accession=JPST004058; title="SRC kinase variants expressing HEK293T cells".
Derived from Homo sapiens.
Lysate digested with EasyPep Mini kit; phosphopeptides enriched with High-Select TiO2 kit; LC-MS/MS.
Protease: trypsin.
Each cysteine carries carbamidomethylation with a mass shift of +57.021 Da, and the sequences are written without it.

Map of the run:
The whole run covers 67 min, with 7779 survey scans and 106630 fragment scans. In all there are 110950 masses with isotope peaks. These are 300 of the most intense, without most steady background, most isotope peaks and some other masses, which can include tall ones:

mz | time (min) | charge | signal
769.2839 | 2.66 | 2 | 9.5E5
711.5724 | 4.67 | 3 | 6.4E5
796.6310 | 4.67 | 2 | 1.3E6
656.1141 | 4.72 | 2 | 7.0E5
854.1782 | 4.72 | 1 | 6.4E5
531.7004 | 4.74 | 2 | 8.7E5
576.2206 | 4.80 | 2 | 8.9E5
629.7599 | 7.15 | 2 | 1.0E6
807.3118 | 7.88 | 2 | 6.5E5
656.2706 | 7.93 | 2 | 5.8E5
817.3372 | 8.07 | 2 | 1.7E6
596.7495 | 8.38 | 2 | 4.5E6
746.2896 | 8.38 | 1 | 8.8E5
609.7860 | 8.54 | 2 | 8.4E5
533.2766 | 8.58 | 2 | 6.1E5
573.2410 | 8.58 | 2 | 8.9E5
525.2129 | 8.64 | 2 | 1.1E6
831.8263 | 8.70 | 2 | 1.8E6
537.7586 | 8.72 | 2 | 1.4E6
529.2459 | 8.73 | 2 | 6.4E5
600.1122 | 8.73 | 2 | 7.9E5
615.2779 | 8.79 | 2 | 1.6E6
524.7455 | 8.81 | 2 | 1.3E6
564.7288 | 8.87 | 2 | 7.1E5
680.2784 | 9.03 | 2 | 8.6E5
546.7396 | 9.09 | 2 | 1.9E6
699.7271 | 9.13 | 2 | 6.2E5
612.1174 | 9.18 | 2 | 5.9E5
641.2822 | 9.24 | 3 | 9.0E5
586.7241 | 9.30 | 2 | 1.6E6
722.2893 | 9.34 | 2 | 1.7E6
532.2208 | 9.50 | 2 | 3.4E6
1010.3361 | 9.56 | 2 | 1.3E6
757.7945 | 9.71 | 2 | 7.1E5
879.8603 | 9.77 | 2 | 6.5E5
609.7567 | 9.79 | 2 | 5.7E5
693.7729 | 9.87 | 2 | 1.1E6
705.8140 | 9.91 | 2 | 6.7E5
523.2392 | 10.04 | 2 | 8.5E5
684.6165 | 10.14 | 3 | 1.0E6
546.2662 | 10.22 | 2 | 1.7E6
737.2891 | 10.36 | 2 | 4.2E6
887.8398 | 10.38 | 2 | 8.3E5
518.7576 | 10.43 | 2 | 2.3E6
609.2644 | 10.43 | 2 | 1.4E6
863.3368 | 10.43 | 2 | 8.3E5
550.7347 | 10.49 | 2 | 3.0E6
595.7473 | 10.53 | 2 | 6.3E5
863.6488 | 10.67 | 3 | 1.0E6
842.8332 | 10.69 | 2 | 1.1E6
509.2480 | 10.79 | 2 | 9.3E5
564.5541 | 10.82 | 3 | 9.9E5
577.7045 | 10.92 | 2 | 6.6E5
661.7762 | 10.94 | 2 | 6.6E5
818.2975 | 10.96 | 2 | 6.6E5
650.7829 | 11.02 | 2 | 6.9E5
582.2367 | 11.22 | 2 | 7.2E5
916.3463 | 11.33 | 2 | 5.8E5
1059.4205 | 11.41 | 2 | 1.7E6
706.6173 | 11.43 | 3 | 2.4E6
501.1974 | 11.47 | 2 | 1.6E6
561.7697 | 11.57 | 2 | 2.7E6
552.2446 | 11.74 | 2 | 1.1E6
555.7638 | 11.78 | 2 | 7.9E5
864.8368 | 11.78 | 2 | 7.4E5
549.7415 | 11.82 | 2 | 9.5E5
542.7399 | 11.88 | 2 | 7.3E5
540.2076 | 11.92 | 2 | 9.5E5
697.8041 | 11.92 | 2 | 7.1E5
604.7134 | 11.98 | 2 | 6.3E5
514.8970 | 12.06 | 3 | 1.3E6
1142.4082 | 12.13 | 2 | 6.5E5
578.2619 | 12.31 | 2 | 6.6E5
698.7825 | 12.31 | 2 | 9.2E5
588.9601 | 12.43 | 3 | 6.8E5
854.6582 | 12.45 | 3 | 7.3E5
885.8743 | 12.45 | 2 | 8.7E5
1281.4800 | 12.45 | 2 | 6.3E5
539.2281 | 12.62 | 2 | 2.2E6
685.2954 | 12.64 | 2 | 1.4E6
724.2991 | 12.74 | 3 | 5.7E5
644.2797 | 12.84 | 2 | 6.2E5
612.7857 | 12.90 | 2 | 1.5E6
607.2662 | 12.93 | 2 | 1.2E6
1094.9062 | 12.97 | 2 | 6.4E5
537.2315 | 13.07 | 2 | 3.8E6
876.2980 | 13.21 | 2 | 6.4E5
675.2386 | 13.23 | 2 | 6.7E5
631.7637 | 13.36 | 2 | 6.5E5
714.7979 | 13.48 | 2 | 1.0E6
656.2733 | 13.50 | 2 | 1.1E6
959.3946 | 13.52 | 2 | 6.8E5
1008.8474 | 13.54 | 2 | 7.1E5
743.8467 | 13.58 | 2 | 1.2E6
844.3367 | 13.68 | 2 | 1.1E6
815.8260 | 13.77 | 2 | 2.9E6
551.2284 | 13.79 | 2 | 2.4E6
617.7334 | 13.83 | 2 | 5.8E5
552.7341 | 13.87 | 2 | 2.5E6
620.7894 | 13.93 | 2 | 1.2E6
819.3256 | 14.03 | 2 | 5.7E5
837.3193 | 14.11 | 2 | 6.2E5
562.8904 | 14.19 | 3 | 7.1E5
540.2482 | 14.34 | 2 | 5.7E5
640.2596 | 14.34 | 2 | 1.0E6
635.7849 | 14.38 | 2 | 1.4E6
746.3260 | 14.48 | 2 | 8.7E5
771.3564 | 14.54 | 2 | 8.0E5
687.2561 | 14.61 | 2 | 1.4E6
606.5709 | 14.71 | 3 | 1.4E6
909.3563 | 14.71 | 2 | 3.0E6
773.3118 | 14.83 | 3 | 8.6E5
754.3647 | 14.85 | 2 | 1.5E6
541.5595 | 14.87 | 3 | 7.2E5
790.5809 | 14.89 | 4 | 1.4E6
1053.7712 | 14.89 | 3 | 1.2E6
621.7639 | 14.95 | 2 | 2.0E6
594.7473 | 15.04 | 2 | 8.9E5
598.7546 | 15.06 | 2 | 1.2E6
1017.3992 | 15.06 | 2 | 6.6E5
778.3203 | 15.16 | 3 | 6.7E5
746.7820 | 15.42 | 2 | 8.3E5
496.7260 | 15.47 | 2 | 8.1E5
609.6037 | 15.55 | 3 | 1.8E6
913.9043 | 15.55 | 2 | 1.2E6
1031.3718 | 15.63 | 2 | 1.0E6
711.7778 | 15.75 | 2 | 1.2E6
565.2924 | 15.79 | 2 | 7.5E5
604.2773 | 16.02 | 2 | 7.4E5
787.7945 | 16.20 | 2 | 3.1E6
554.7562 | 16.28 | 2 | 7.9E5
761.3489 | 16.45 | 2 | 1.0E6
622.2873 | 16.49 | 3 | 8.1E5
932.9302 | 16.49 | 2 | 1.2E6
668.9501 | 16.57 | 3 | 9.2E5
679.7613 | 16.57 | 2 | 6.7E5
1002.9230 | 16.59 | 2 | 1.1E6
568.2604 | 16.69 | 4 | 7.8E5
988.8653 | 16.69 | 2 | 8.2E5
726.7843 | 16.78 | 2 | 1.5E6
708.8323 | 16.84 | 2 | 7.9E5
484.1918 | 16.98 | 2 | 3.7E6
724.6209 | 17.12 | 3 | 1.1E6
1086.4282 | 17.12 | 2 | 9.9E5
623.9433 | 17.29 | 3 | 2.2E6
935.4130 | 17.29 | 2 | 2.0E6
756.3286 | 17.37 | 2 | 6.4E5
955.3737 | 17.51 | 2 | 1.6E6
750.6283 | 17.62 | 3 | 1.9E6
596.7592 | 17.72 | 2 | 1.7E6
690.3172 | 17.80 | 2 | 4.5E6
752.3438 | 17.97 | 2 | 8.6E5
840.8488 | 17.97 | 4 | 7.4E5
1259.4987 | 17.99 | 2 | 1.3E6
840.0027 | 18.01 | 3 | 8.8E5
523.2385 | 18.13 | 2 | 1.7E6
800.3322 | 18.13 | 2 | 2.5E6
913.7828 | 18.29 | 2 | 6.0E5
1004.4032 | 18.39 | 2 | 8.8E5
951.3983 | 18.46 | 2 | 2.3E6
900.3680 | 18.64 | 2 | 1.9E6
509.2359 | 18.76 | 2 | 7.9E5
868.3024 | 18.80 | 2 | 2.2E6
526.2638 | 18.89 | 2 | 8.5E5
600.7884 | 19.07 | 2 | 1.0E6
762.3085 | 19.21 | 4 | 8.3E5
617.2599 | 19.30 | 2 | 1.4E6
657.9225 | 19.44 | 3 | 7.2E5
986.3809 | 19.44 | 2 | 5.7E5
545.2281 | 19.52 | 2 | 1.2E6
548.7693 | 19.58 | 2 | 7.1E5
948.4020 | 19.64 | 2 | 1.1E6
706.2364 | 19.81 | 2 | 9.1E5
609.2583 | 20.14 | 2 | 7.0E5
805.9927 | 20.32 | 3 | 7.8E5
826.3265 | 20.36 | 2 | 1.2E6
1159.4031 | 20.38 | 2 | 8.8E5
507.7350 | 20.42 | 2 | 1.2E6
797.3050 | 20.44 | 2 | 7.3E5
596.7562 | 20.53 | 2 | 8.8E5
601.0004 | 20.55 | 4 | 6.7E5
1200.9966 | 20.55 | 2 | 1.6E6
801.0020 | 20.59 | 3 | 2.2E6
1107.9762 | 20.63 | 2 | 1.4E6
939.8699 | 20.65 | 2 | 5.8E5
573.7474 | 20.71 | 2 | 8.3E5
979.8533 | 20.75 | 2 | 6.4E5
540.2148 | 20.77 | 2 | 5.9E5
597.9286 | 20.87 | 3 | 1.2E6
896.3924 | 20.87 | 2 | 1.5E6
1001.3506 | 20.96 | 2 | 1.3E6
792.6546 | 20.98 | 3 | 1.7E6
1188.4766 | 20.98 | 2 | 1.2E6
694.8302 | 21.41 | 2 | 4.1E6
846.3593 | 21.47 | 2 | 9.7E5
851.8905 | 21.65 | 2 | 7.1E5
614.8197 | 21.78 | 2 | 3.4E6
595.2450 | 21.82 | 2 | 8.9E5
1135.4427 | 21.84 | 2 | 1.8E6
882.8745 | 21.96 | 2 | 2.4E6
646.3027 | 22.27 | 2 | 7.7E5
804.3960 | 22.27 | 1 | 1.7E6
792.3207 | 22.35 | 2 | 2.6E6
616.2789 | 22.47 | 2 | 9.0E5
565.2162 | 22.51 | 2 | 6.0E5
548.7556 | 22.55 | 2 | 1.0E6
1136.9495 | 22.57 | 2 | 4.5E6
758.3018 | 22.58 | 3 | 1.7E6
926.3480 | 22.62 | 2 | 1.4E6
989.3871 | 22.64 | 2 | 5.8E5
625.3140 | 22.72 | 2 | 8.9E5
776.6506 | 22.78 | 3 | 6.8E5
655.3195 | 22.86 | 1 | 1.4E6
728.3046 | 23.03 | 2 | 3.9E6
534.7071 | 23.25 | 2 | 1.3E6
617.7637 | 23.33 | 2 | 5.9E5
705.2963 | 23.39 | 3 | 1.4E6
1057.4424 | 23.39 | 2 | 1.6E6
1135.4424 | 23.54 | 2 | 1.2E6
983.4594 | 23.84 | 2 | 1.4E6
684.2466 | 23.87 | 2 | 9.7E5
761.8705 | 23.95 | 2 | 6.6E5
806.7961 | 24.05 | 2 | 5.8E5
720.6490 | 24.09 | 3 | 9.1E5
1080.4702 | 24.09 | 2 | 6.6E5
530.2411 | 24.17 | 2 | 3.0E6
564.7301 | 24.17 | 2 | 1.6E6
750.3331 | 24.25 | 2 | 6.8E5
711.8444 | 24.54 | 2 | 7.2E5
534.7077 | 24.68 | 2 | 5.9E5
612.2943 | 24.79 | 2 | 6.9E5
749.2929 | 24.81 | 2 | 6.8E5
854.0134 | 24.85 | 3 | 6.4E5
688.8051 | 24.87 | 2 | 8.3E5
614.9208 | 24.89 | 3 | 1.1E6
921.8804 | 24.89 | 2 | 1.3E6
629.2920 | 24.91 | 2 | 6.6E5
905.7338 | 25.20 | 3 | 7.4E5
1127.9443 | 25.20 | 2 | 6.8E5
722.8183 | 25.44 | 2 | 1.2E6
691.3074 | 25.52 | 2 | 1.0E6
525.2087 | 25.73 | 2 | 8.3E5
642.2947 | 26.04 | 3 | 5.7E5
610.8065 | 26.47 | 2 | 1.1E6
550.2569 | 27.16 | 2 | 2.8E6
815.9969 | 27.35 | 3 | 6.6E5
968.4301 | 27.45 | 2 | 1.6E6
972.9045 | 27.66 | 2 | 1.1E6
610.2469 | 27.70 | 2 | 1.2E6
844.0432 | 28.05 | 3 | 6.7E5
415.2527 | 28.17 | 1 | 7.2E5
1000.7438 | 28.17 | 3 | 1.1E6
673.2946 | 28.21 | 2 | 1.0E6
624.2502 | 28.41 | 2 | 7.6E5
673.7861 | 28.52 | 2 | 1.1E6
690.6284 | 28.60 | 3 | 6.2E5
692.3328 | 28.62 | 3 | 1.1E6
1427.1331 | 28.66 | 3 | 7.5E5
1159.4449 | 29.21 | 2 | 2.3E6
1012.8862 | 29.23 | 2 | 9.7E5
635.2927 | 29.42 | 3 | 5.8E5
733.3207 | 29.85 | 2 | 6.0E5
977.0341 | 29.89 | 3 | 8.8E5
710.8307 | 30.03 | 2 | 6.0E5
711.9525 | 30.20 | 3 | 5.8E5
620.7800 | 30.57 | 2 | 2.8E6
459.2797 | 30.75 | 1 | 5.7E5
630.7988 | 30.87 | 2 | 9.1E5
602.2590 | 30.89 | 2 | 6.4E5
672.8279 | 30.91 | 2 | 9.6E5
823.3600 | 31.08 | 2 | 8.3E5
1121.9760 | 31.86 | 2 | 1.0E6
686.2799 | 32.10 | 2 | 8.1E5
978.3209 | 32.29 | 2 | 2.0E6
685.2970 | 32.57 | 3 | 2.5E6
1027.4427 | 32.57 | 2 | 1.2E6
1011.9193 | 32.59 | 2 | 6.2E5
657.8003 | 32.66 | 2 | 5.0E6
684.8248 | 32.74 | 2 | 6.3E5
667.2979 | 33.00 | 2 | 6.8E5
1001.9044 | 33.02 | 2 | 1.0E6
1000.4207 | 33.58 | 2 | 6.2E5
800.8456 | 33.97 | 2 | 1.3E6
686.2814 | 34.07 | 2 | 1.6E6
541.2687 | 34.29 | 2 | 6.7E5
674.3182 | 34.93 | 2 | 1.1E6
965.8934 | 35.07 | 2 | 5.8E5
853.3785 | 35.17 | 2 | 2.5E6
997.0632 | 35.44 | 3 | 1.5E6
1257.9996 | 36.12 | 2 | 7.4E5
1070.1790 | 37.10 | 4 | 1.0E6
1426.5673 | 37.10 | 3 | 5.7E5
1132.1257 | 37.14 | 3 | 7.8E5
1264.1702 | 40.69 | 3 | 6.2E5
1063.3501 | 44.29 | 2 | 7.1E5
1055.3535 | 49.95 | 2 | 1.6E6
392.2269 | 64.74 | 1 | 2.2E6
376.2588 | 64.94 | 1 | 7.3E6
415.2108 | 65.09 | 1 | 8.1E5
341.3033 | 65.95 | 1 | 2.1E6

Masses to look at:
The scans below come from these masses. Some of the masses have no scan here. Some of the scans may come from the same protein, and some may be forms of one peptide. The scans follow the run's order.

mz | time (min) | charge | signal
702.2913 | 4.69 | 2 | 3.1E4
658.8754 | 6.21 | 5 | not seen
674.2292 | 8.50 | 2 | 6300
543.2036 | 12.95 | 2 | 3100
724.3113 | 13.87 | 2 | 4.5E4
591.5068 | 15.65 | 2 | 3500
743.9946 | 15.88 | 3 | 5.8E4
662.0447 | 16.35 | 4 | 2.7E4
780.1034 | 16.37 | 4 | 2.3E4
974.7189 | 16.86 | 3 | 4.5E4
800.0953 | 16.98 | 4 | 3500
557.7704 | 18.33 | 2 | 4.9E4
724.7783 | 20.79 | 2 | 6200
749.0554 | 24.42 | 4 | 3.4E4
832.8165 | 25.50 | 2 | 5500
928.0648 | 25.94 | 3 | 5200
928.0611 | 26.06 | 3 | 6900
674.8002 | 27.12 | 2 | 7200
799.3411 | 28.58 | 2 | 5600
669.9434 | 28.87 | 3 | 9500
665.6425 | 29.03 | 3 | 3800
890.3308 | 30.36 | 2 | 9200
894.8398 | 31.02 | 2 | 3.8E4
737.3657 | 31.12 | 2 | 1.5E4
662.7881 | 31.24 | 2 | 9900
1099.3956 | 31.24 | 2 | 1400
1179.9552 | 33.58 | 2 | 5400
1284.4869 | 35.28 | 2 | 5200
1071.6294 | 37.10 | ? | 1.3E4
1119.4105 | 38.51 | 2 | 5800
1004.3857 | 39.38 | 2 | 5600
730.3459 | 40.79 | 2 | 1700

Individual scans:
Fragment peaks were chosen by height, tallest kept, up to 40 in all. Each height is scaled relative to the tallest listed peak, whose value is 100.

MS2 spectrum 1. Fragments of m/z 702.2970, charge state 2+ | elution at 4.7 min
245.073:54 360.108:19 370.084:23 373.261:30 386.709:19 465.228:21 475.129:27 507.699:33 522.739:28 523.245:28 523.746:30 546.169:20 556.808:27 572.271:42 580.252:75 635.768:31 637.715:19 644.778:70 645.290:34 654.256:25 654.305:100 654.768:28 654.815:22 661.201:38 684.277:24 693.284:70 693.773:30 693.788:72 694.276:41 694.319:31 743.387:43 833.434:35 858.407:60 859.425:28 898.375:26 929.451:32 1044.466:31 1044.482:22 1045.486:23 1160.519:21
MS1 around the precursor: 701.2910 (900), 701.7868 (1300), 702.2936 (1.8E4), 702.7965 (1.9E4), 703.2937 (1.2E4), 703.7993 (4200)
Assignment: DEDDADY[+79.9663]KPKK [90%]
From: DNA topoisomerase 1 (TOP1, P11387)
Identified fragments: 245.07 [b2], 360.11 [b3], 465.23 [y7++], 475.13 [b4], 522.74 [y8++], 523.25 [y8++ iso1], 523.75 [y8++ iso2], 546.17 [b5], 580.25 [y9++], 635.77 [y10-H2O++], 644.78 [y10++], 661.20 [b6], 693.28 [precursor-H2O++], 693.77 [precursor-NH3++], 693.79 [precursor-H2O++ iso1], 694.28 [precursor-NH3++ iso1], 743.39 [y5], 858.41 [y6], 929.45 [y7], 1044.48 [y8], 1045.49 [y8 iso1]

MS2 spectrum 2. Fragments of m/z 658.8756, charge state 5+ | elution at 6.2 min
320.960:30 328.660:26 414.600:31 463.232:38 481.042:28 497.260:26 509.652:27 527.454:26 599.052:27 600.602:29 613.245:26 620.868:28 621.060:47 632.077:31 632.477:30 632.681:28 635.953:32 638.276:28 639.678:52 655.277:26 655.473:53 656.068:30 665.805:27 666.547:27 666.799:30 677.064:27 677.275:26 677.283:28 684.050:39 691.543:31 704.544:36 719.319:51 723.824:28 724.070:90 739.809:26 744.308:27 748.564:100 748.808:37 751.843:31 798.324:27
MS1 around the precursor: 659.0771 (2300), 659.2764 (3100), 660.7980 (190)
Assignment: DGQGTAGGHGSGGGQRPGGGHGSGGGQGPGDGHGS[+79.9663]GGGK [20%]; DGQGTAGGHGS[+79.9663]GGGQRPGGGHGSGGGQGPGDGHGSGGGK [15%]; DGQGTAGGHGSGGGQRPGGGHGS[+79.9663]GGGQGPGDGHGSGGGK [10%]; DGQGT[+79.9663]AGGHGSGGGQRPGGGHGSGGGQGPGDGHGSGGGK [10%]
The peaks do not settle the modification site.
From: Insulin receptor substrate 4 (IRS4, O14654), if the peptide is right
Identified fragments under the best match: 655.28 [precursor-H2O^5], 655.47 [precursor-NH3^5]

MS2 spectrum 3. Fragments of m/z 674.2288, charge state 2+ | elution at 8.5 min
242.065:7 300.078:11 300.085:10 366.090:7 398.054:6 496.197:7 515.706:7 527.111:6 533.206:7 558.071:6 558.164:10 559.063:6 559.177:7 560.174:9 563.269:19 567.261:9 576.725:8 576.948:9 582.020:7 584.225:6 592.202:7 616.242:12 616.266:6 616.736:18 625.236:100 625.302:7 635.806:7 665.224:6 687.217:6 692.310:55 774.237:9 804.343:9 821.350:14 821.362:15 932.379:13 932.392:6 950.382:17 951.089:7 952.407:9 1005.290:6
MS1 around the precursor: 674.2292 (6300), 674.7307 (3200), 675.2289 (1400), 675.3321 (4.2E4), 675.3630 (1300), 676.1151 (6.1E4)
Assignment: S[+79.9663]DDEEESEEAK [99%]
From: Elongation factor 1-beta (EEF1B2, P24534)
Identified fragments: 300.09 [b3-H3PO4], 398.05 [b3], 527.11 [b4], 533.21 [y9++], 558.16 [b5-H3PO4], 563.27 [y5], 625.24 [precursor-H3PO4++], 665.22 [precursor-H2O++], 687.22 [b6-H3PO4], 692.31 [y6], 774.24 [b7-H3PO4], 821.35 [y7], 932.38 [y8-H2O], 950.38 [y8]

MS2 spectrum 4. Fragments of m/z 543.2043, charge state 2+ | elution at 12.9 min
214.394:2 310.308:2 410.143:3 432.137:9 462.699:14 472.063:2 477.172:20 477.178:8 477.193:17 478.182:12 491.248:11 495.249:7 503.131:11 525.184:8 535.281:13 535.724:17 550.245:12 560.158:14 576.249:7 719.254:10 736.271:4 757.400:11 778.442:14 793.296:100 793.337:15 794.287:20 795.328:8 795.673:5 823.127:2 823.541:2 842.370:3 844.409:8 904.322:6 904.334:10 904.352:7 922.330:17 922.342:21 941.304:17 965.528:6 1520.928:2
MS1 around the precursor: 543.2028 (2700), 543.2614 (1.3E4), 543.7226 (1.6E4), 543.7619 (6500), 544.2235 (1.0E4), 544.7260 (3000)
Assignment: YEGCVY[+79.9663]SK [99%]
From: Zinc finger protein castor homolog 1 (CASZ1, Q86V15)
Identified fragments: 477.17 [y3], 560.16 [int GCVY[+79.9663]], 576.25 [y4], 719.25 [y5-NH3], 736.27 [y5], 793.30 [y6], 904.32 [y7-H2O], 922.34 [y7]

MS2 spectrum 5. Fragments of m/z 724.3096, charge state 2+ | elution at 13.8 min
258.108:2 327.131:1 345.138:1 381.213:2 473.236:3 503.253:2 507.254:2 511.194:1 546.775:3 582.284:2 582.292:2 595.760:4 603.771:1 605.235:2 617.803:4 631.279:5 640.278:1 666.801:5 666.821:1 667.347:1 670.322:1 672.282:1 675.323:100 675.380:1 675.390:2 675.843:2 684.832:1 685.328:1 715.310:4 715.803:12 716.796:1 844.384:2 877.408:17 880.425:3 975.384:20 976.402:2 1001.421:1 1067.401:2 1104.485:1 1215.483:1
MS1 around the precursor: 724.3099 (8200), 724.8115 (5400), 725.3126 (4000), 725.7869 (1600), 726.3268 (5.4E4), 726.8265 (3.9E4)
Assignment: DAASKPSGEGS[+79.9663]FSK [85%]; DAASKPSGEGSFS[+79.9663]K [5%]; DAASKPS[+79.9663]GEGSFSK [5%]
The peaks do not settle the modification site.
From: Insulin receptor substrate 4 (IRS4, O14654)
Identified fragments under the best match: 258.11 [b3], 327.13 [b4-H2O], 345.14 [b4], 381.21 [y3], 473.24 [b5], 503.25 [y10-H3PO4++], 507.25 [y5-H3PO4], 546.78 [y11-H3PO4++], 582.28 [y12-H3PO4++], 595.76 [y11++], 605.24 [y5], 617.80 [y13-H3PO4++], 631.28 [y12++], 666.80 [y13++], 675.32 [precursor-H3PO4++], 715.31 [precursor-H2O++], 715.80 [precursor-NH3++], 877.41 [y9-H3PO4], 975.38 [y9], 1067.40 [b11]

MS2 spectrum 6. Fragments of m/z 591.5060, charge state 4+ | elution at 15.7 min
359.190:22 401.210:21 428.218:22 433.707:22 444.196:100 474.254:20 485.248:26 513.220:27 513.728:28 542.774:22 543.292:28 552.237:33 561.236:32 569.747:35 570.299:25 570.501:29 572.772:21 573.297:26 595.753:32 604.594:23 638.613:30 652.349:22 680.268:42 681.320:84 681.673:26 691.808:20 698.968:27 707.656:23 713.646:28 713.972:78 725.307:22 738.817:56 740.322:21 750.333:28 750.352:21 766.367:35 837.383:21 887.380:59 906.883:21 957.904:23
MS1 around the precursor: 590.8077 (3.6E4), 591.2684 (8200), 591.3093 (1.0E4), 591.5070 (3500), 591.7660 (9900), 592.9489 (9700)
Assignment: SHPETLTHTAS[+79.9663]PHPGGAEEGDR [85%]
From: Ankyrin repeat and SAM domain-containing protein 1A (ANKS1A, Q92625)
Identified fragments: 444.20 [y9++], 552.24 [b5], 569.75 [y21++++], 572.77 [b11-H3PO4++], 595.75 [y12-H3PO4++], 604.59 [y17+++], 680.27 [y13++], 713.65 [y20+++], 738.82 [b13++], 750.33 [y15-H3PO4++], 766.37 [b7], 887.38 [y9]

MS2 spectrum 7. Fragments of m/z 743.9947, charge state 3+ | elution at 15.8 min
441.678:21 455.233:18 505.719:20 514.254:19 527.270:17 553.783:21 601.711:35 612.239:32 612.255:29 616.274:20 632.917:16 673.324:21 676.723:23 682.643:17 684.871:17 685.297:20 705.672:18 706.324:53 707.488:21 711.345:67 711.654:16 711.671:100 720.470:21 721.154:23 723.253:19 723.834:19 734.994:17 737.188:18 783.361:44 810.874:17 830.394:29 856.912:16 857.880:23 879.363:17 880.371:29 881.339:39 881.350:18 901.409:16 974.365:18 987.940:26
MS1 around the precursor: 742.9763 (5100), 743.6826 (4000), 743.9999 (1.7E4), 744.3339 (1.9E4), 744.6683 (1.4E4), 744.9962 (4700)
Assignment: DAASKPSGEGSFSKPGDGGS[+79.9663]PSK [45%]; DAASKPSGEGSFSKPGDGGSPS[+79.9663]K [10%]
The peaks do not settle the modification site.
From: Insulin receptor substrate 4 (IRS4, O14654), if the peptide is right
Identified fragments under the best match: 455.23 [b5-H2O], 514.25 [y6-H3PO4], 612.24 [y6], 685.30 [y14-H2O++], 711.35 [precursor-H3PO4+++], 723.83 [b15++], 783.36 [y9-H3PO4], 830.39 [y18-H3PO4++], 857.88 [b19-H2O++], 879.36 [y18++], 881.34 [y9], 901.41 [b20-H3PO4++]

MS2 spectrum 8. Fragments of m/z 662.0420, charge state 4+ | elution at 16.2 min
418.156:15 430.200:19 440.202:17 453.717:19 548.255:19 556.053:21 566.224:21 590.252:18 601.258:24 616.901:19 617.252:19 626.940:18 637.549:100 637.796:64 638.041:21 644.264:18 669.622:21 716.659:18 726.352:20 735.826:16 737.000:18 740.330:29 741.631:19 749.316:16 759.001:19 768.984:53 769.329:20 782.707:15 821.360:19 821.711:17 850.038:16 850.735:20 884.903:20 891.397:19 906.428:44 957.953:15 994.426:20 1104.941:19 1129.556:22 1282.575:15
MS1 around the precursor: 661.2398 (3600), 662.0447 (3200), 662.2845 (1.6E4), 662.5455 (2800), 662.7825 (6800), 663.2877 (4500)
Assignment: no peptide assigned

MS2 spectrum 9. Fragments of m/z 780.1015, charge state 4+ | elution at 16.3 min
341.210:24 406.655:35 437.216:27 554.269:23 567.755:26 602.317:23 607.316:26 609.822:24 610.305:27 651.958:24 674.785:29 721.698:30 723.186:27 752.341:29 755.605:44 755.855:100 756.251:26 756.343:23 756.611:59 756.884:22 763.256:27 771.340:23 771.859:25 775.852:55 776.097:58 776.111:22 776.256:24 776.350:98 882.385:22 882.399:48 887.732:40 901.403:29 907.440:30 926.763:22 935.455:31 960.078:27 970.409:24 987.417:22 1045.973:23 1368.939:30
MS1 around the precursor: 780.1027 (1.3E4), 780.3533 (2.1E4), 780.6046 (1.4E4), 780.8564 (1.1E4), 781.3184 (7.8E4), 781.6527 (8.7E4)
Assignment: DAASKPSGEGSFSKPGDGGS[+79.9663]PSKPSDHEPPK [25%]; DAASKPSGEGSFS[+79.9663]KPGDGGSPSKPSDHEPPK [10%]; DAASKPS[+79.9663]GEGSFSKPGDGGSPSKPSDHEPPK [10%]; DAAS[+79.9663]KPSGEGSFSKPGDGGSPSKPSDHEPPK [5%]
The peaks do not settle the modification site.
From: Insulin receptor substrate 4 (IRS4, O14654), if the peptide is right
Identified fragments under the best match: 567.76 [b12++], 607.32 [y5], 755.61 [precursor-H3PO4++++], 755.86 [precursor-H3PO4++++ iso1], 775.85 [precursor-NH3++++], 776.10 [precursor-NH3++++ iso1], 776.35 [precursor-NH3++++ iso2], 882.39 [y26+++], 882.40 [b10-H2O], 901.40 [b20-H3PO4++], 970.41 [b11-NH3]

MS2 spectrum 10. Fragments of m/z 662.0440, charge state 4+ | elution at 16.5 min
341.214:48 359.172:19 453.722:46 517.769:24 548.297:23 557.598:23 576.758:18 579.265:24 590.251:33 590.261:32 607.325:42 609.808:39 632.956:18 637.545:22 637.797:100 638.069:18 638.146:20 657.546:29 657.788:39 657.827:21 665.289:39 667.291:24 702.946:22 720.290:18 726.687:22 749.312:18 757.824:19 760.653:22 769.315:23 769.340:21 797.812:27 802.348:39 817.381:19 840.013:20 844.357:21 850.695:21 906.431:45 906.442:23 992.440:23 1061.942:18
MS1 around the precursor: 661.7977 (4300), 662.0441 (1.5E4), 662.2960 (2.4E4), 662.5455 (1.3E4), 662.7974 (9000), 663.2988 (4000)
Assignment: PSGEGSFSKPGDGGS[+79.9663]PSKPSDHEPPK [75%]; PS[+79.9663]GEGSFSKPGDGGSPSKPSDHEPPK [5%]
The peaks do not settle the modification site.
From: Insulin receptor substrate 4 (IRS4, O14654), if the peptide is right
Identified fragments under the best match: 341.21 [y3], 453.72 [y8++], 517.77 [y9++], 590.25 [y17+++], 607.33 [y5], 609.81 [y11++], 632.96 [y18+++], 637.55 [precursor-H3PO4++++], 657.55 [precursor-H2O++++], 657.79 [precursor-NH3++++], 665.29 [b15-H3PO4++], 749.31 [b8], 797.81 [b17-NH3++], 906.43 [y8], 992.44 [y19++]

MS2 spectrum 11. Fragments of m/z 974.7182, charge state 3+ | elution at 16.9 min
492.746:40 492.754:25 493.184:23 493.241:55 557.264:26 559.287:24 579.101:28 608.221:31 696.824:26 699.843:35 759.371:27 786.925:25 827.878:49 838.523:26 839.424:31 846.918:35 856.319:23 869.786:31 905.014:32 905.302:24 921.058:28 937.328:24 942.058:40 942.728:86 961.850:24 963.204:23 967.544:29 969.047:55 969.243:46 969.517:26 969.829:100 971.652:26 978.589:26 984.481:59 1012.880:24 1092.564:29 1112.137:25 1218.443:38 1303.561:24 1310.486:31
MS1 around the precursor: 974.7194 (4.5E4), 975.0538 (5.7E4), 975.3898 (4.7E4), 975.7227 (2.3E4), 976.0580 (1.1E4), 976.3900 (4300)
Assignment: no confident match

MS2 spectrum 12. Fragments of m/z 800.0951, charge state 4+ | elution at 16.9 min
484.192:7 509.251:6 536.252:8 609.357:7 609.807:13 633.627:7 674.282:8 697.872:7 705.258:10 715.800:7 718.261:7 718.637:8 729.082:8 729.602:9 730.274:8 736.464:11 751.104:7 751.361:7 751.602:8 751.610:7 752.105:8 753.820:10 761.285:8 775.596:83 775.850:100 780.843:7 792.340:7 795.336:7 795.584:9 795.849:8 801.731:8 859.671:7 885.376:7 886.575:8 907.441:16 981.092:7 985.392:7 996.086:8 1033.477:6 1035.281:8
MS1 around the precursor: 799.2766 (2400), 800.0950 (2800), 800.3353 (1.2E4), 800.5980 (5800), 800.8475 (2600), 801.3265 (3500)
Assignment: DAAS[+79.9663]KPSGEGSFSKPGDGGS[+79.9663]PSKPSDHEPPK [15%]; DAASKPS[+79.9663]GEGSFSKPGDGGS[+79.9663]PSKPSDHEPPK [15%]; DAASKPSGEGSFS[+79.9663]KPGDGGS[+79.9663]PSKPSDHEPPK [10%]; DAASKPSGEGS[+79.9663]FSKPGDGGS[+79.9663]PSKPSDHEPPK [10%]
The peaks do not settle the modification site.
From: Insulin receptor substrate 4 (IRS4, O14654), if the peptide is right
Identified fragments under the best match: 509.25 [y9-NH3++], 609.81 [y11++], 775.60 [precursor-H3PO4++++], 775.85 [precursor-H3PO4++++ iso1], 792.34 [b16++], 795.58 [precursor-H2O++++], 795.85 [precursor-NH3++++], 985.39 [b29+++]

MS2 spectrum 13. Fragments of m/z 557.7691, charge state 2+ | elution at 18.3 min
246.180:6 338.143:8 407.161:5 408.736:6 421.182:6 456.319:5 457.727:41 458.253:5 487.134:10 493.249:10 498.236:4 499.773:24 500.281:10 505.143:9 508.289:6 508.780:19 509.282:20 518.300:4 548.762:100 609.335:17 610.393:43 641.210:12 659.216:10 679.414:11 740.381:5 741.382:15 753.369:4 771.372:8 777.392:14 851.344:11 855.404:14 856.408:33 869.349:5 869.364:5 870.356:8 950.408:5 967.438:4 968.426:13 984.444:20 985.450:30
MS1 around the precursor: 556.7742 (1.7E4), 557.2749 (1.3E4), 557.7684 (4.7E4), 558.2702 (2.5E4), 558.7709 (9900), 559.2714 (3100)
Assignment: EAHS[+79.9663]PGPLVK [99%]
From: Homeobox protein MSX-2 (MSX2, P35548)
Identified fragments: 246.18 [y2], 338.14 [b3], 407.16 [b4-H3PO4], 408.74 [y8-H3PO4++], 456.32 [y4], 457.73 [y8++], 487.13 [b4-H2O], 493.25 [y9++], 505.14 [b4], 508.78 [precursor-H3PO4++], 509.28 [precursor-H3PO4++ iso1], 548.76 [precursor-H2O++], 610.39 [y6], 641.21 [b6-H2O], 659.22 [b6], 679.41 [y7-H3PO4], 771.37 [b8-H3PO4], 777.39 [y7], 851.34 [b8-H2O], 869.35 [b8], 950.41 [b9-H2O], 968.43 [b9]

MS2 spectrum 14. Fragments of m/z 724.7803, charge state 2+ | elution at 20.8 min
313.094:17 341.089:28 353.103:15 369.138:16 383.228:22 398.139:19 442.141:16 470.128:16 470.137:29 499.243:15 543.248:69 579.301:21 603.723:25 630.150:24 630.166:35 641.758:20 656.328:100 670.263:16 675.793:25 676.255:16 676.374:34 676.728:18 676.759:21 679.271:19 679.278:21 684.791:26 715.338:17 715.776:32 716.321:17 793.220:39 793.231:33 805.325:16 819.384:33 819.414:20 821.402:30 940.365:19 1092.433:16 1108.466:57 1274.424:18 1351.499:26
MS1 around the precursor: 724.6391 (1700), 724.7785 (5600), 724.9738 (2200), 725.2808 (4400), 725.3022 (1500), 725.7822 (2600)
Assignment: PY[+79.9663]ECYICHAR [99%]
From: Transcriptional repressor CTCF (CTCF, P49711)
Identified fragments: 313.09 [a2], 341.09 [b2], 442.14 [a3], 470.13 [b3], 543.25 [y4], 630.17 [b4], 656.33 [y5], 675.79 [precursor-H3PO4++], 676.26 [y9++], 676.76 [y9++ iso1], 715.78 [precursor-H2O++], 793.23 [b5], 819.38 [y6], 1108.47 [y8], 1274.42 [b9], 1351.50 [y9]

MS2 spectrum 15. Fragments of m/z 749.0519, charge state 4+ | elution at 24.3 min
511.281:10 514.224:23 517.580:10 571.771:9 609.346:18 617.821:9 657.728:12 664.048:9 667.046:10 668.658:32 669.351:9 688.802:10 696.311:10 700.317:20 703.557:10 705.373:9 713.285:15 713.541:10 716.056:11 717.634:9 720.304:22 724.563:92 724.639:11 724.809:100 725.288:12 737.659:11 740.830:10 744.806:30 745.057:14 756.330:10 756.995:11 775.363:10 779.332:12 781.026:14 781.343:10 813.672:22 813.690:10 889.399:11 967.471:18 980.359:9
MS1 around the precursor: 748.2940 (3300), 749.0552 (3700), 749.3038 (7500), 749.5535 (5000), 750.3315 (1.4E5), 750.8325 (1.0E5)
Assignment: unidentified

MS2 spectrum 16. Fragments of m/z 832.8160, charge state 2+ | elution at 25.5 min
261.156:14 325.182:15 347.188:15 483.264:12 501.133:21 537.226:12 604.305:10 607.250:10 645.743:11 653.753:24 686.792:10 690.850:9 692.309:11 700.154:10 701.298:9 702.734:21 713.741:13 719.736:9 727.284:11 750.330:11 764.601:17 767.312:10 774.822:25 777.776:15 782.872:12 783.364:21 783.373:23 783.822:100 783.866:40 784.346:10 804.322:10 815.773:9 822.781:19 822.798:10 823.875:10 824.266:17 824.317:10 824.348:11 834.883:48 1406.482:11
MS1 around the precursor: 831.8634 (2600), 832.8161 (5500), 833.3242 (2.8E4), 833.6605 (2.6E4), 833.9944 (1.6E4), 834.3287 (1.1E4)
Assignment: LFGS[+79.9663]DDEEESEEAK [70%]
From: Elongation factor 1-beta (EEF1B2, P24534), if the peptide is right
Identified fragments: 261.16 [b2], 347.19 [y3], 653.75 [y12-H3PO4++], 692.31 [y6], 702.73 [y12++], 727.28 [y13-H3PO4++], 783.82 [precursor-H3PO4++], 804.32 [y7-NH3], 824.32 [precursor-NH3++]

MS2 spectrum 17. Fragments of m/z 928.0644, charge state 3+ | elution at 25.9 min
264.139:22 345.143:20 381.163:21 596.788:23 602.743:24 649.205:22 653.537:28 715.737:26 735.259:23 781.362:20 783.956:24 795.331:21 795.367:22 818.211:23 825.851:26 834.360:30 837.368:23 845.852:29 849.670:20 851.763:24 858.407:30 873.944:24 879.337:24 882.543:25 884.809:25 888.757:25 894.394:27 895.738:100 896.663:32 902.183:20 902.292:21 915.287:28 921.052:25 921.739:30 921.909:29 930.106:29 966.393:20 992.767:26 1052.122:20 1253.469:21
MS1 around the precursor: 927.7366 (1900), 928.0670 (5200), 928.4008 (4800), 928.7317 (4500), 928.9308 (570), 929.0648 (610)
Assignment: none found

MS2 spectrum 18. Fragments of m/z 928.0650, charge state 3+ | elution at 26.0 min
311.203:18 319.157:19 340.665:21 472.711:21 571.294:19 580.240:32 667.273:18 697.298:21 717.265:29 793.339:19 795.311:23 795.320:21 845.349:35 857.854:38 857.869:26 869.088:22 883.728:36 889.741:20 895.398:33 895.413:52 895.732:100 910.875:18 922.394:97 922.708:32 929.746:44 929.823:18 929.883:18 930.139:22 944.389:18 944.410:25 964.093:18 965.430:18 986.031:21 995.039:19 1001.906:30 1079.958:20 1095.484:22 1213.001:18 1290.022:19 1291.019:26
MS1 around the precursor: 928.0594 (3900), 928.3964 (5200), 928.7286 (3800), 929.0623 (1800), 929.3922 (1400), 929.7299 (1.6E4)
Assignment: no confident match

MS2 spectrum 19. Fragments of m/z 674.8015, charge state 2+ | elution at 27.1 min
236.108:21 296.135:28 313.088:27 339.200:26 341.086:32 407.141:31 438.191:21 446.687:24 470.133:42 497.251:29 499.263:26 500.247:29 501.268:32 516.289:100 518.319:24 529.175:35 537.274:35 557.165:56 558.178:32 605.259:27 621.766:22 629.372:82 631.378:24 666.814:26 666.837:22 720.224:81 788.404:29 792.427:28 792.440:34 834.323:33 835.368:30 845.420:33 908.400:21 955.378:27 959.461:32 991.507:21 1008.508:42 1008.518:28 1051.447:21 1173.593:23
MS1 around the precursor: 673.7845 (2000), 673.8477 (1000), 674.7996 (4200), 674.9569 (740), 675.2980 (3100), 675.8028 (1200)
Assignment: PY[+79.9663]ESYIGANVR [99%]
From: Vacuolar protein sorting-associated protein 26A (VPS26A, O75436)
Identified fragments: 341.09 [b2], 470.13 [b3], 499.26 [y5-NH3], 516.29 [y5], 557.17 [b4], 629.37 [y6], 720.22 [b5], 792.44 [y7], 1008.51 [y9]

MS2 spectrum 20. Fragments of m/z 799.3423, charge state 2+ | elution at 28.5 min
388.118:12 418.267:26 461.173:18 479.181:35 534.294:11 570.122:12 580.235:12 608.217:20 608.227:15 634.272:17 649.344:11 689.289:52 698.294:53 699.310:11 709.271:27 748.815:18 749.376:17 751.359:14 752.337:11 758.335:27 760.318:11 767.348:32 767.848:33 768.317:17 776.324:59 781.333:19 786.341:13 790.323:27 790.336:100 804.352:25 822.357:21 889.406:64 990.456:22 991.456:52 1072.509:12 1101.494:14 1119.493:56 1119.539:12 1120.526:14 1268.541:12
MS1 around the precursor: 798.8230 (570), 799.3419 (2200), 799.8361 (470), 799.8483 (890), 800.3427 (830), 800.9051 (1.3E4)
Assignment: TTEM[+15.9949]ETIY[+79.9663]DLGTK [99%]
From: RuvB-like 2 (RUVBL2, Q9Y230)
Identified fragments: 418.27 [y4], 461.17 [b4-H2O], 479.18 [b4], 608.23 [b5], 689.29 [y11-H2O++], 698.29 [y11++], 709.27 [b6], 748.82 [y12++], 776.32 [y6], 790.34 [precursor-H2O++], 804.35 [b7-H2O], 822.36 [b7], 889.41 [y7], 990.46 [y8], 1101.49 [y9-H2O], 1119.49 [y9]

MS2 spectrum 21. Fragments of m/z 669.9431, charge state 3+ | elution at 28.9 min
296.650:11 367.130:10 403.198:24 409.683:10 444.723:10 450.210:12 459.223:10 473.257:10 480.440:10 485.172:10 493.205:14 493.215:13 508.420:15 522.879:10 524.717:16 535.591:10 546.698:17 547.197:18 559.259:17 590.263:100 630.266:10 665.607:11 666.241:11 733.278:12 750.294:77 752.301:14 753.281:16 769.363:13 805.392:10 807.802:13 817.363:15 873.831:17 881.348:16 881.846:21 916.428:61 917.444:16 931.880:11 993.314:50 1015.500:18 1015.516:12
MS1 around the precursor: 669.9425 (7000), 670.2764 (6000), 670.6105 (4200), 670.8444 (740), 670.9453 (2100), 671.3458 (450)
Assignment: FVFHQEQVY[+79.9663]CPDCAK [99%]
From: Isoform 1 of Four and a half LIM domains protein 1 (FHL1, Q13642-1) (or a close relative)
Identified fragments: 367.13 [y6-NH3++], 450.21 [b7-NH3++], 493.21 [y4], 546.70 [y8++], 547.20 [y8++ iso1], 590.26 [y5], 666.24 [y10-H2O++], 733.28 [y6-NH3], 750.29 [y6], 807.80 [y12++], 881.35 [y13++], 881.85 [y13++ iso1], 916.43 [b7], 993.31 [y7], 1015.50 [b8]

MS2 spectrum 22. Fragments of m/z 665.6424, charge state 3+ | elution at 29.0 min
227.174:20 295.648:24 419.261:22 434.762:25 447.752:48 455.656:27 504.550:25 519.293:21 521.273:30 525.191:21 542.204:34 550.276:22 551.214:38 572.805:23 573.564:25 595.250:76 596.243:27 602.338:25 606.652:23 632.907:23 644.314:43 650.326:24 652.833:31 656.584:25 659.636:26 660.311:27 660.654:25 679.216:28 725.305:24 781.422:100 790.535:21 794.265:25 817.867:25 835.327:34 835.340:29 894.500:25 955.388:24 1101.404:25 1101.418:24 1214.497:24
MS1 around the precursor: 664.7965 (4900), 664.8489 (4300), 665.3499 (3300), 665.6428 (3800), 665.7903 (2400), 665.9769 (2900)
Assignment: SERPPTILM[+15.9949]TEEPSS[+79.9663]PK [70%]; SERPPTILM[+15.9949]TEEPS[+79.9663]SPK [20%]
The peaks do not settle the modification site.
From: F-actin-uncapping protein LRRC16A (CARMIL1, Q5VZK9)
Identified fragments under the best match: 227.17 [int IL], 447.75 [b8++], 521.27 [b9++], 542.20 [y9-H2O++], 551.21 [y9++], 595.25 [y5], 644.31 [precursor-CH4SO+++], 650.33 [b6-H2O], 659.64 [precursor-H2O+++], 781.42 [b7], 835.33 [y7-H2O], 894.50 [b8], 1101.42 [y9], 1214.50 [y10]

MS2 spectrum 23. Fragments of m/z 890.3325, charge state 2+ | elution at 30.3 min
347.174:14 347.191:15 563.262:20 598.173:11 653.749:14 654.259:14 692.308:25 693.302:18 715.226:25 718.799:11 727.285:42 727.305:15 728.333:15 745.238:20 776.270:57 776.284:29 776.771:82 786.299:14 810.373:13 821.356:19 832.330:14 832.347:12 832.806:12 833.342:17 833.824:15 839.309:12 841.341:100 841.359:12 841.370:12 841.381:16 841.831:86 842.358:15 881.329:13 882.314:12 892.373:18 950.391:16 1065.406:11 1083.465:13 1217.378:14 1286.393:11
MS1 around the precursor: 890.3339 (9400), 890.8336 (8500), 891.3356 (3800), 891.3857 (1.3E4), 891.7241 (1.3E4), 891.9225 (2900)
Compared with scan 3, this peptide measures about 432.21 Da heavier. Shared peaks include scan 3's y5, y6, y7 and y8.
Assignment: DLFGS[+79.9663]DDEEESEEAK [99%]
From: Elongation factor 1-beta (EEF1B2, P24534)
Identified fragments: 347.19 [y3], 563.26 [y5], 653.75 [y12-H3PO4++], 692.31 [y6], 715.23 [b6], 727.29 [y13-H3PO4++], 776.27 [y13++], 776.77 [y13++ iso1], 821.36 [y7], 832.81 [y14++], 841.34 [precursor-H3PO4++], 881.33 [precursor-H2O++], 950.39 [y8], 1065.41 [y9], 1217.38 [b10], 1286.39 [b11-H2O]

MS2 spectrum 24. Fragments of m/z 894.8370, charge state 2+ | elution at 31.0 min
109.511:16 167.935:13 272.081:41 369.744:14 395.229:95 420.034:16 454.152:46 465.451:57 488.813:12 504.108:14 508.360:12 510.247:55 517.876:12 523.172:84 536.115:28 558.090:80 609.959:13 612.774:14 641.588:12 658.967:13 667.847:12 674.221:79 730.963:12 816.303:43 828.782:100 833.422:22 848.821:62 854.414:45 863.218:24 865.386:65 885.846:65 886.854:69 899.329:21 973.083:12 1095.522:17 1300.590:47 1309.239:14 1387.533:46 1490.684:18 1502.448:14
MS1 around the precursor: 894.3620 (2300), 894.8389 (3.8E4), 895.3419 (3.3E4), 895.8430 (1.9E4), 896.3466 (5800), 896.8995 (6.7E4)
Assignment: EADS[+79.9663]SSDYVNMDFTK [25%]; EADSSS[+79.9663]DYVNMDFTK [25%]; EADSSSDY[+79.9663]VNMDFTK [25%]; EADSS[+79.9663]SDYVNMDFTK [20%]
The peaks do not settle the modification site.
From: Insulin receptor substrate 4 (IRS4, O14654)
Identified fragments under the best match: 395.23 [y3], 510.25 [y4], 674.22 [b7-H3PO4], 854.41 [y7], 885.85 [precursor-H2O++]

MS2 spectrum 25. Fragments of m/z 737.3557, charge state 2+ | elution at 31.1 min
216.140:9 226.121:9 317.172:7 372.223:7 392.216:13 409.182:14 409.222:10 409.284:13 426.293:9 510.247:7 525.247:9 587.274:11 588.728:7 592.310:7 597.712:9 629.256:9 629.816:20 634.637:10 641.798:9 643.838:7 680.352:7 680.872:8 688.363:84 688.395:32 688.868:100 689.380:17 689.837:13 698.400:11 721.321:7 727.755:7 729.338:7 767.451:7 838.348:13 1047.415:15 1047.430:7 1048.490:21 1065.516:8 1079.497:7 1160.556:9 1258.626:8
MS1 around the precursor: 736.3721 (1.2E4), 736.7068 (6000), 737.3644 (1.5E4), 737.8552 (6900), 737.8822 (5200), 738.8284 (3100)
Assignment: KLS[+79.9663]NPDIFSSTGK [55%]
From: Microtubule-associated serine/threonine-protein kinase 2 (MAST2, Q6P0Q8), if the peptide is right
Identified fragments: 392.22 [y4], 409.18 [b3], 688.36 [precursor-H3PO4++], 688.87 [precursor-H3PO4++ iso1], 1048.49 [y10-NH3], 1065.52 [y10]

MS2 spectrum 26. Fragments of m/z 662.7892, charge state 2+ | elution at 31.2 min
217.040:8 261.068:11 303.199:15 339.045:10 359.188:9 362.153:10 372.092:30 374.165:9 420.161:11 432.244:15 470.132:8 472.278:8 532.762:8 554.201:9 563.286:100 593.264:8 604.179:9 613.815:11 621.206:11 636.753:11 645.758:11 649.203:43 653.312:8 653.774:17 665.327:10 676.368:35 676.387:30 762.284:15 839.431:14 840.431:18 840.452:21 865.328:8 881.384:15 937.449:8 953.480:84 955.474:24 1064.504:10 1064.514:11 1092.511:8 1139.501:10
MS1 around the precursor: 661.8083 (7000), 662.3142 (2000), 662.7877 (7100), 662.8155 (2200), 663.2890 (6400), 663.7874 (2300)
Assignment: Y[+79.9663]QNYIMEGVK [99%]
From: E3 ubiquitin-protein ligase RNF114 (RNF114, Q9Y508)
Identified fragments: 303.20 [y3], 372.09 [b2], 432.24 [y4], 532.76 [y9-NH3++], 563.29 [y5], 621.21 [a4], 649.20 [b4], 653.77 [precursor-H2O++], 676.37 [y6], 762.28 [b5], 839.43 [y7], 953.48 [y8], 1064.50 [y9-NH3]

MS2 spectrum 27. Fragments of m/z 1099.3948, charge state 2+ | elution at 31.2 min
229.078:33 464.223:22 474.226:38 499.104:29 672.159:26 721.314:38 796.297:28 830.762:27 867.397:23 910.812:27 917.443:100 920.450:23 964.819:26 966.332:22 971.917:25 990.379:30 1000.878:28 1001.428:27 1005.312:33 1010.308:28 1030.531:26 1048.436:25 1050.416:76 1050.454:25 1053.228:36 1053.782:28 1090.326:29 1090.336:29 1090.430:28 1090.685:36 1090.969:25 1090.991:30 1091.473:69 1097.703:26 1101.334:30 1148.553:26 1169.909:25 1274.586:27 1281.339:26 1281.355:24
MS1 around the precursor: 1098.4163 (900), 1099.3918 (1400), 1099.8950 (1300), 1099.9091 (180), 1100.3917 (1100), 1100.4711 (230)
Assignment: S[+79.9663]DSES[+79.9663]EEEDLPVGEEVCK [70%]; SDS[+79.9663]ES[+79.9663]EEEDLPVGEEVCK [10%]; S[+79.9663]DS[+79.9663]ESEEEDLPVGEEVCK [10%]
The peaks do not settle the modification site.
From: Insulin receptor substrate 4 (IRS4, O14654)
Identified fragments under the best match: 499.10 [b4], 721.31 [y6], 917.44 [y8], 1053.23 [b8], 1274.59 [y11], 1281.34 [b10]

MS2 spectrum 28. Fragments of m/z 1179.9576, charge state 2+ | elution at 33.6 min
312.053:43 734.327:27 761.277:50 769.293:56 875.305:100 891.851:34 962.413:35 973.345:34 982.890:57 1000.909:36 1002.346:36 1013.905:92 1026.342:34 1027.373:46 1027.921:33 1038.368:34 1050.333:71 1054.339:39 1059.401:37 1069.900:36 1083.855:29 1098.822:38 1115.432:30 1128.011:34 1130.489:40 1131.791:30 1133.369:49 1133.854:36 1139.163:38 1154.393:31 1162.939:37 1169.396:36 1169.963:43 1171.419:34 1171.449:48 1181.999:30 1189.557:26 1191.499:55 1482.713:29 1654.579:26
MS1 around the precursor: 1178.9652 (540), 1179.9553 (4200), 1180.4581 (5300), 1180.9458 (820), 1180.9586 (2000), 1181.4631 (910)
Assignment: EDQEGSGGDYMPMNNWGSGN[+0.9840]GR [35%]
From: Insulin receptor substrate 4 (IRS4, O14654), if the peptide is right
Identified fragments: 734.33 [y7], 875.31 [b9], 891.85 [y17-H2O++], 962.41 [y9], 1038.37 [b10], 1115.43 [y21++], 1169.40 [b11], 1171.45 [precursor-NH3++]

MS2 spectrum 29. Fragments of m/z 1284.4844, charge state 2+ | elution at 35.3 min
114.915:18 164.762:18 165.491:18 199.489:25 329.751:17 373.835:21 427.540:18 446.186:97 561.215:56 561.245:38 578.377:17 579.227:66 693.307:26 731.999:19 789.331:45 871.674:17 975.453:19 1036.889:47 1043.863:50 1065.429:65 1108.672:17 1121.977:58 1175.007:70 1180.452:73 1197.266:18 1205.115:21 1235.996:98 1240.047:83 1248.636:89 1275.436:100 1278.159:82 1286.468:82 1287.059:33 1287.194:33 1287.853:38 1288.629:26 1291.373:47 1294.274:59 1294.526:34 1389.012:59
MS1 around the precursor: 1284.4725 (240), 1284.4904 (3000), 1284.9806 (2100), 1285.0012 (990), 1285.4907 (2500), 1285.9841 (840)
Assignment: SKDDDDIDLFGS[+79.9663]DDEEESEEAK [25%]; S[+79.9663]KDDDDIDLFGSDDEEESEEAK [10%]
The peaks do not settle the modification site.
From: Elongation factor 1-beta (EEF1B2, P24534), if the peptide is right
Identified fragments under the best match: 446.19 [b4], 561.22 [b5], 789.33 [b7], 1065.43 [y9], 1180.45 [y10]

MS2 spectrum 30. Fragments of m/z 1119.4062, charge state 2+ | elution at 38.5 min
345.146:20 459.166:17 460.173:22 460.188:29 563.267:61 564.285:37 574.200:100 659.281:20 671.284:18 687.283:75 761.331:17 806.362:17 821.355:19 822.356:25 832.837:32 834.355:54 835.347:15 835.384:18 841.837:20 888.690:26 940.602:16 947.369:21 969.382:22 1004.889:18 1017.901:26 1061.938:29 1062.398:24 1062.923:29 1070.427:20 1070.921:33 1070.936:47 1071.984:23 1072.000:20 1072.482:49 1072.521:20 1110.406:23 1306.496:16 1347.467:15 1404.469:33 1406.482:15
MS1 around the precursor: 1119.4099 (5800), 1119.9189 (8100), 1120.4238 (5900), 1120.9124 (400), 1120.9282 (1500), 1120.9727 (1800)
Assignment: DDDIDLFGS[+79.9663]DDEEESEEAK [90%]
From: Elongation factor 1-beta (EEF1B2, P24534)
Identified fragments: 563.27 [y5], 574.20 [b5], 687.28 [b6], 806.36 [a7], 821.36 [y7], 834.36 [b7], 1070.43 [precursor-H3PO4++], 1070.92 [precursor-H3PO4++ iso1], 1070.94 [precursor-H3PO4++ iso1], 1110.41 [precursor-H2O++], 1306.50 [y12-H3PO4], 1404.47 [y12]

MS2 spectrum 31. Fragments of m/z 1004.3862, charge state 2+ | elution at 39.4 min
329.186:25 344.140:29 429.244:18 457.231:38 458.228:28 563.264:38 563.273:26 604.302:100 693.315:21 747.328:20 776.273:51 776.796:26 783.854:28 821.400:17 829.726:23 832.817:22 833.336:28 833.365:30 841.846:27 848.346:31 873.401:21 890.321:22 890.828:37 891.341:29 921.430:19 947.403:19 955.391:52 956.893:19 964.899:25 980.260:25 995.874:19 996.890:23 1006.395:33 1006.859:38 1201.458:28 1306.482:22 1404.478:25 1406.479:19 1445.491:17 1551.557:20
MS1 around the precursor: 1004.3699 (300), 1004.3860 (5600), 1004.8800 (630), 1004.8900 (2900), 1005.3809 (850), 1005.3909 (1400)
Assignment: DIDLFGS[+79.9663]DDEEESEEAK [45%]; DIDLFGSDDEEES[+79.9663]EEAK [15%]
The peaks do not settle the modification site.
From: Elongation factor 1-beta (EEF1B2, P24534), if the peptide is right
Identified fragments under the best match: 329.19 [y3-H2O], 344.14 [b3], 457.23 [b4], 458.23 [y4-H2O], 563.26 [y5], 604.30 [b5], 776.27 [y13++], 832.82 [y14++], 890.32 [y15++], 890.83 [y15++ iso1], 955.39 [precursor-H3PO4++], 995.87 [precursor-NH3++], 1306.48 [y12-H3PO4], 1404.48 [y12], 1445.49 [b12], 1551.56 [y13]

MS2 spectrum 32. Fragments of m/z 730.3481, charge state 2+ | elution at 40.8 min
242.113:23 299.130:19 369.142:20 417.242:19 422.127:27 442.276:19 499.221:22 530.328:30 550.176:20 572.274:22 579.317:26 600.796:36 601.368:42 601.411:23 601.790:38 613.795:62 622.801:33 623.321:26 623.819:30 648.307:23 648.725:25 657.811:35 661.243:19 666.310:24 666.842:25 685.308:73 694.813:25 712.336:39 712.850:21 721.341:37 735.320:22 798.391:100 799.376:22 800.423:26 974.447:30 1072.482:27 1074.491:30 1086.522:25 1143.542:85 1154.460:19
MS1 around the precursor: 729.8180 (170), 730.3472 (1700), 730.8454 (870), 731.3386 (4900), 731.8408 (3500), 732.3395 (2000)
Assignment: GASTGIY[+79.9663]EALELR [99%]
From: Alpha-enolase (ENO1, P06733) (or a close relative)
Identified fragments: 299.13 [b4-H2O], 417.24 [y3], 530.33 [y4], 572.27 [y9++], 601.37 [y5], 613.80 [y10-H2O++], 622.80 [y10++], 657.81 [y11-NH3++], 666.31 [y11++], 721.34 [precursor-H2O++], 1086.52 [y8], 1143.54 [y9], 1154.46 [b11-H2O]

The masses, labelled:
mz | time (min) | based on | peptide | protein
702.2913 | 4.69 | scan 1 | DEDDADY[+79.9663]KPKK | TOP1
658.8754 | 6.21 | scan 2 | DGQGTAGGHGSGGGQRPGGGHGSGGGQGPGDGHGS[+79.9663]GGGK (only a guess) | IRS4, if the peptide is right
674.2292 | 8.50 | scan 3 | S[+79.9663]DDEEESEEAK | EEF1B2
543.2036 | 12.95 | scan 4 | YEGCVY[+79.9663]SK | CASZ1
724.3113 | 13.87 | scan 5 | DAASKPSGEGS[+79.9663]FSK (site uncertain) | IRS4
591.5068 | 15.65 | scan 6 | SHPETLTHTAS[+79.9663]PHPGGAEEGDR | ANKS1A
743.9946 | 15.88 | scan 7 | DAASKPSGEGSFSKPGDGGS[+79.9663]PSK (only a guess) | IRS4, if the peptide is right
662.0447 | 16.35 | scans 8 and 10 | PSGEGSFSKPGDGGS[+79.9663]PSKPSDHEPPK (uncertain) | IRS4, if the peptide is right
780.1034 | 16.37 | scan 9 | DAASKPSGEGSFSKPGDGGS[+79.9663]PSKPSDHEPPK (only a guess) | IRS4, if the peptide is right
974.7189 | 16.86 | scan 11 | not assigned | -
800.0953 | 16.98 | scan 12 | DAAS[+79.9663]KPSGEGSFSKPGDGGS[+79.9663]PSKPSDHEPPK (only a guess) | IRS4, if the peptide is right
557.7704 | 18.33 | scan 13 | EAHS[+79.9663]PGPLVK | MSX2
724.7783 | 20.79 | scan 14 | PY[+79.9663]ECYICHAR | CTCF
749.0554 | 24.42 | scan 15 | not assigned | -
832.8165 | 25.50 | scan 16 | LFGS[+79.9663]DDEEESEEAK (uncertain) | EEF1B2, if the peptide is right
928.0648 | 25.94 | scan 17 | not assigned | -
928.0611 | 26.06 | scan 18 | not assigned | -
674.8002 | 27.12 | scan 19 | PY[+79.9663]ESYIGANVR | VPS26A
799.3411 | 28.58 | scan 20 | TTEM[+15.9949]ETIY[+79.9663]DLGTK | RUVBL2
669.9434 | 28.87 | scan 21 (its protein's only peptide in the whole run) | FVFHQEQVY[+79.9663]CPDCAK | FHL1 (or a close relative) (rests on one peptide)
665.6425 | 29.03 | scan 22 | SERPPTILM[+15.9949]TEEPSS[+79.9663]PK (site uncertain) | CARMIL1
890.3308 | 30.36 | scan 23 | DLFGS[+79.9663]DDEEESEEAK | EEF1B2
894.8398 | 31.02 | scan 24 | EADS[+79.9663]SSDYVNMDFTK (site uncertain) | IRS4
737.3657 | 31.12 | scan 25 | KLS[+79.9663]NPDIFSSTGK (uncertain) | MAST2, if the peptide is right
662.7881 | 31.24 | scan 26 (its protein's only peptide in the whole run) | Y[+79.9663]QNYIMEGVK | RNF114 (rests on one peptide)
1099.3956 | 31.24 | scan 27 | S[+79.9663]DSES[+79.9663]EEEDLPVGEEVCK (site uncertain) | IRS4
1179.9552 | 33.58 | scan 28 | EDQEGSGGDYMPMNNWGSGN[+0.9840]GR (only a guess) | IRS4, if the peptide is right
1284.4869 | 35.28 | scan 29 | SKDDDDIDLFGS[+79.9663]DDEEESEEAK (only a guess) | EEF1B2, if the peptide is right
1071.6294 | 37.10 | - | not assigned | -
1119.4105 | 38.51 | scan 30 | DDDIDLFGS[+79.9663]DDEEESEEAK | EEF1B2
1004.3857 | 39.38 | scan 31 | DIDLFGS[+79.9663]DDEEESEEAK (only a guess) | EEF1B2, if the peptide is right
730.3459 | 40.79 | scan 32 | GASTGIY[+79.9663]EALELR | ENO1 (or a close relative)

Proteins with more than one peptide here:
- Scans 3, 23 and 30: 3 peptides of Elongation factor 1-beta (EEF1B2, P24534). These scans cover residues 98-116 of its 225 residues. Scans 16, 29 and 31 may belong here too.
- Scans 5, 24 and 27: 3 peptides of Insulin receptor substrate 4 (IRS4, O14654). These scans cover residues 64-81, 853-866 and 914-928 of its 1257 residues. Scans 2, 7, 9, 10, 12 and 28 may belong here too.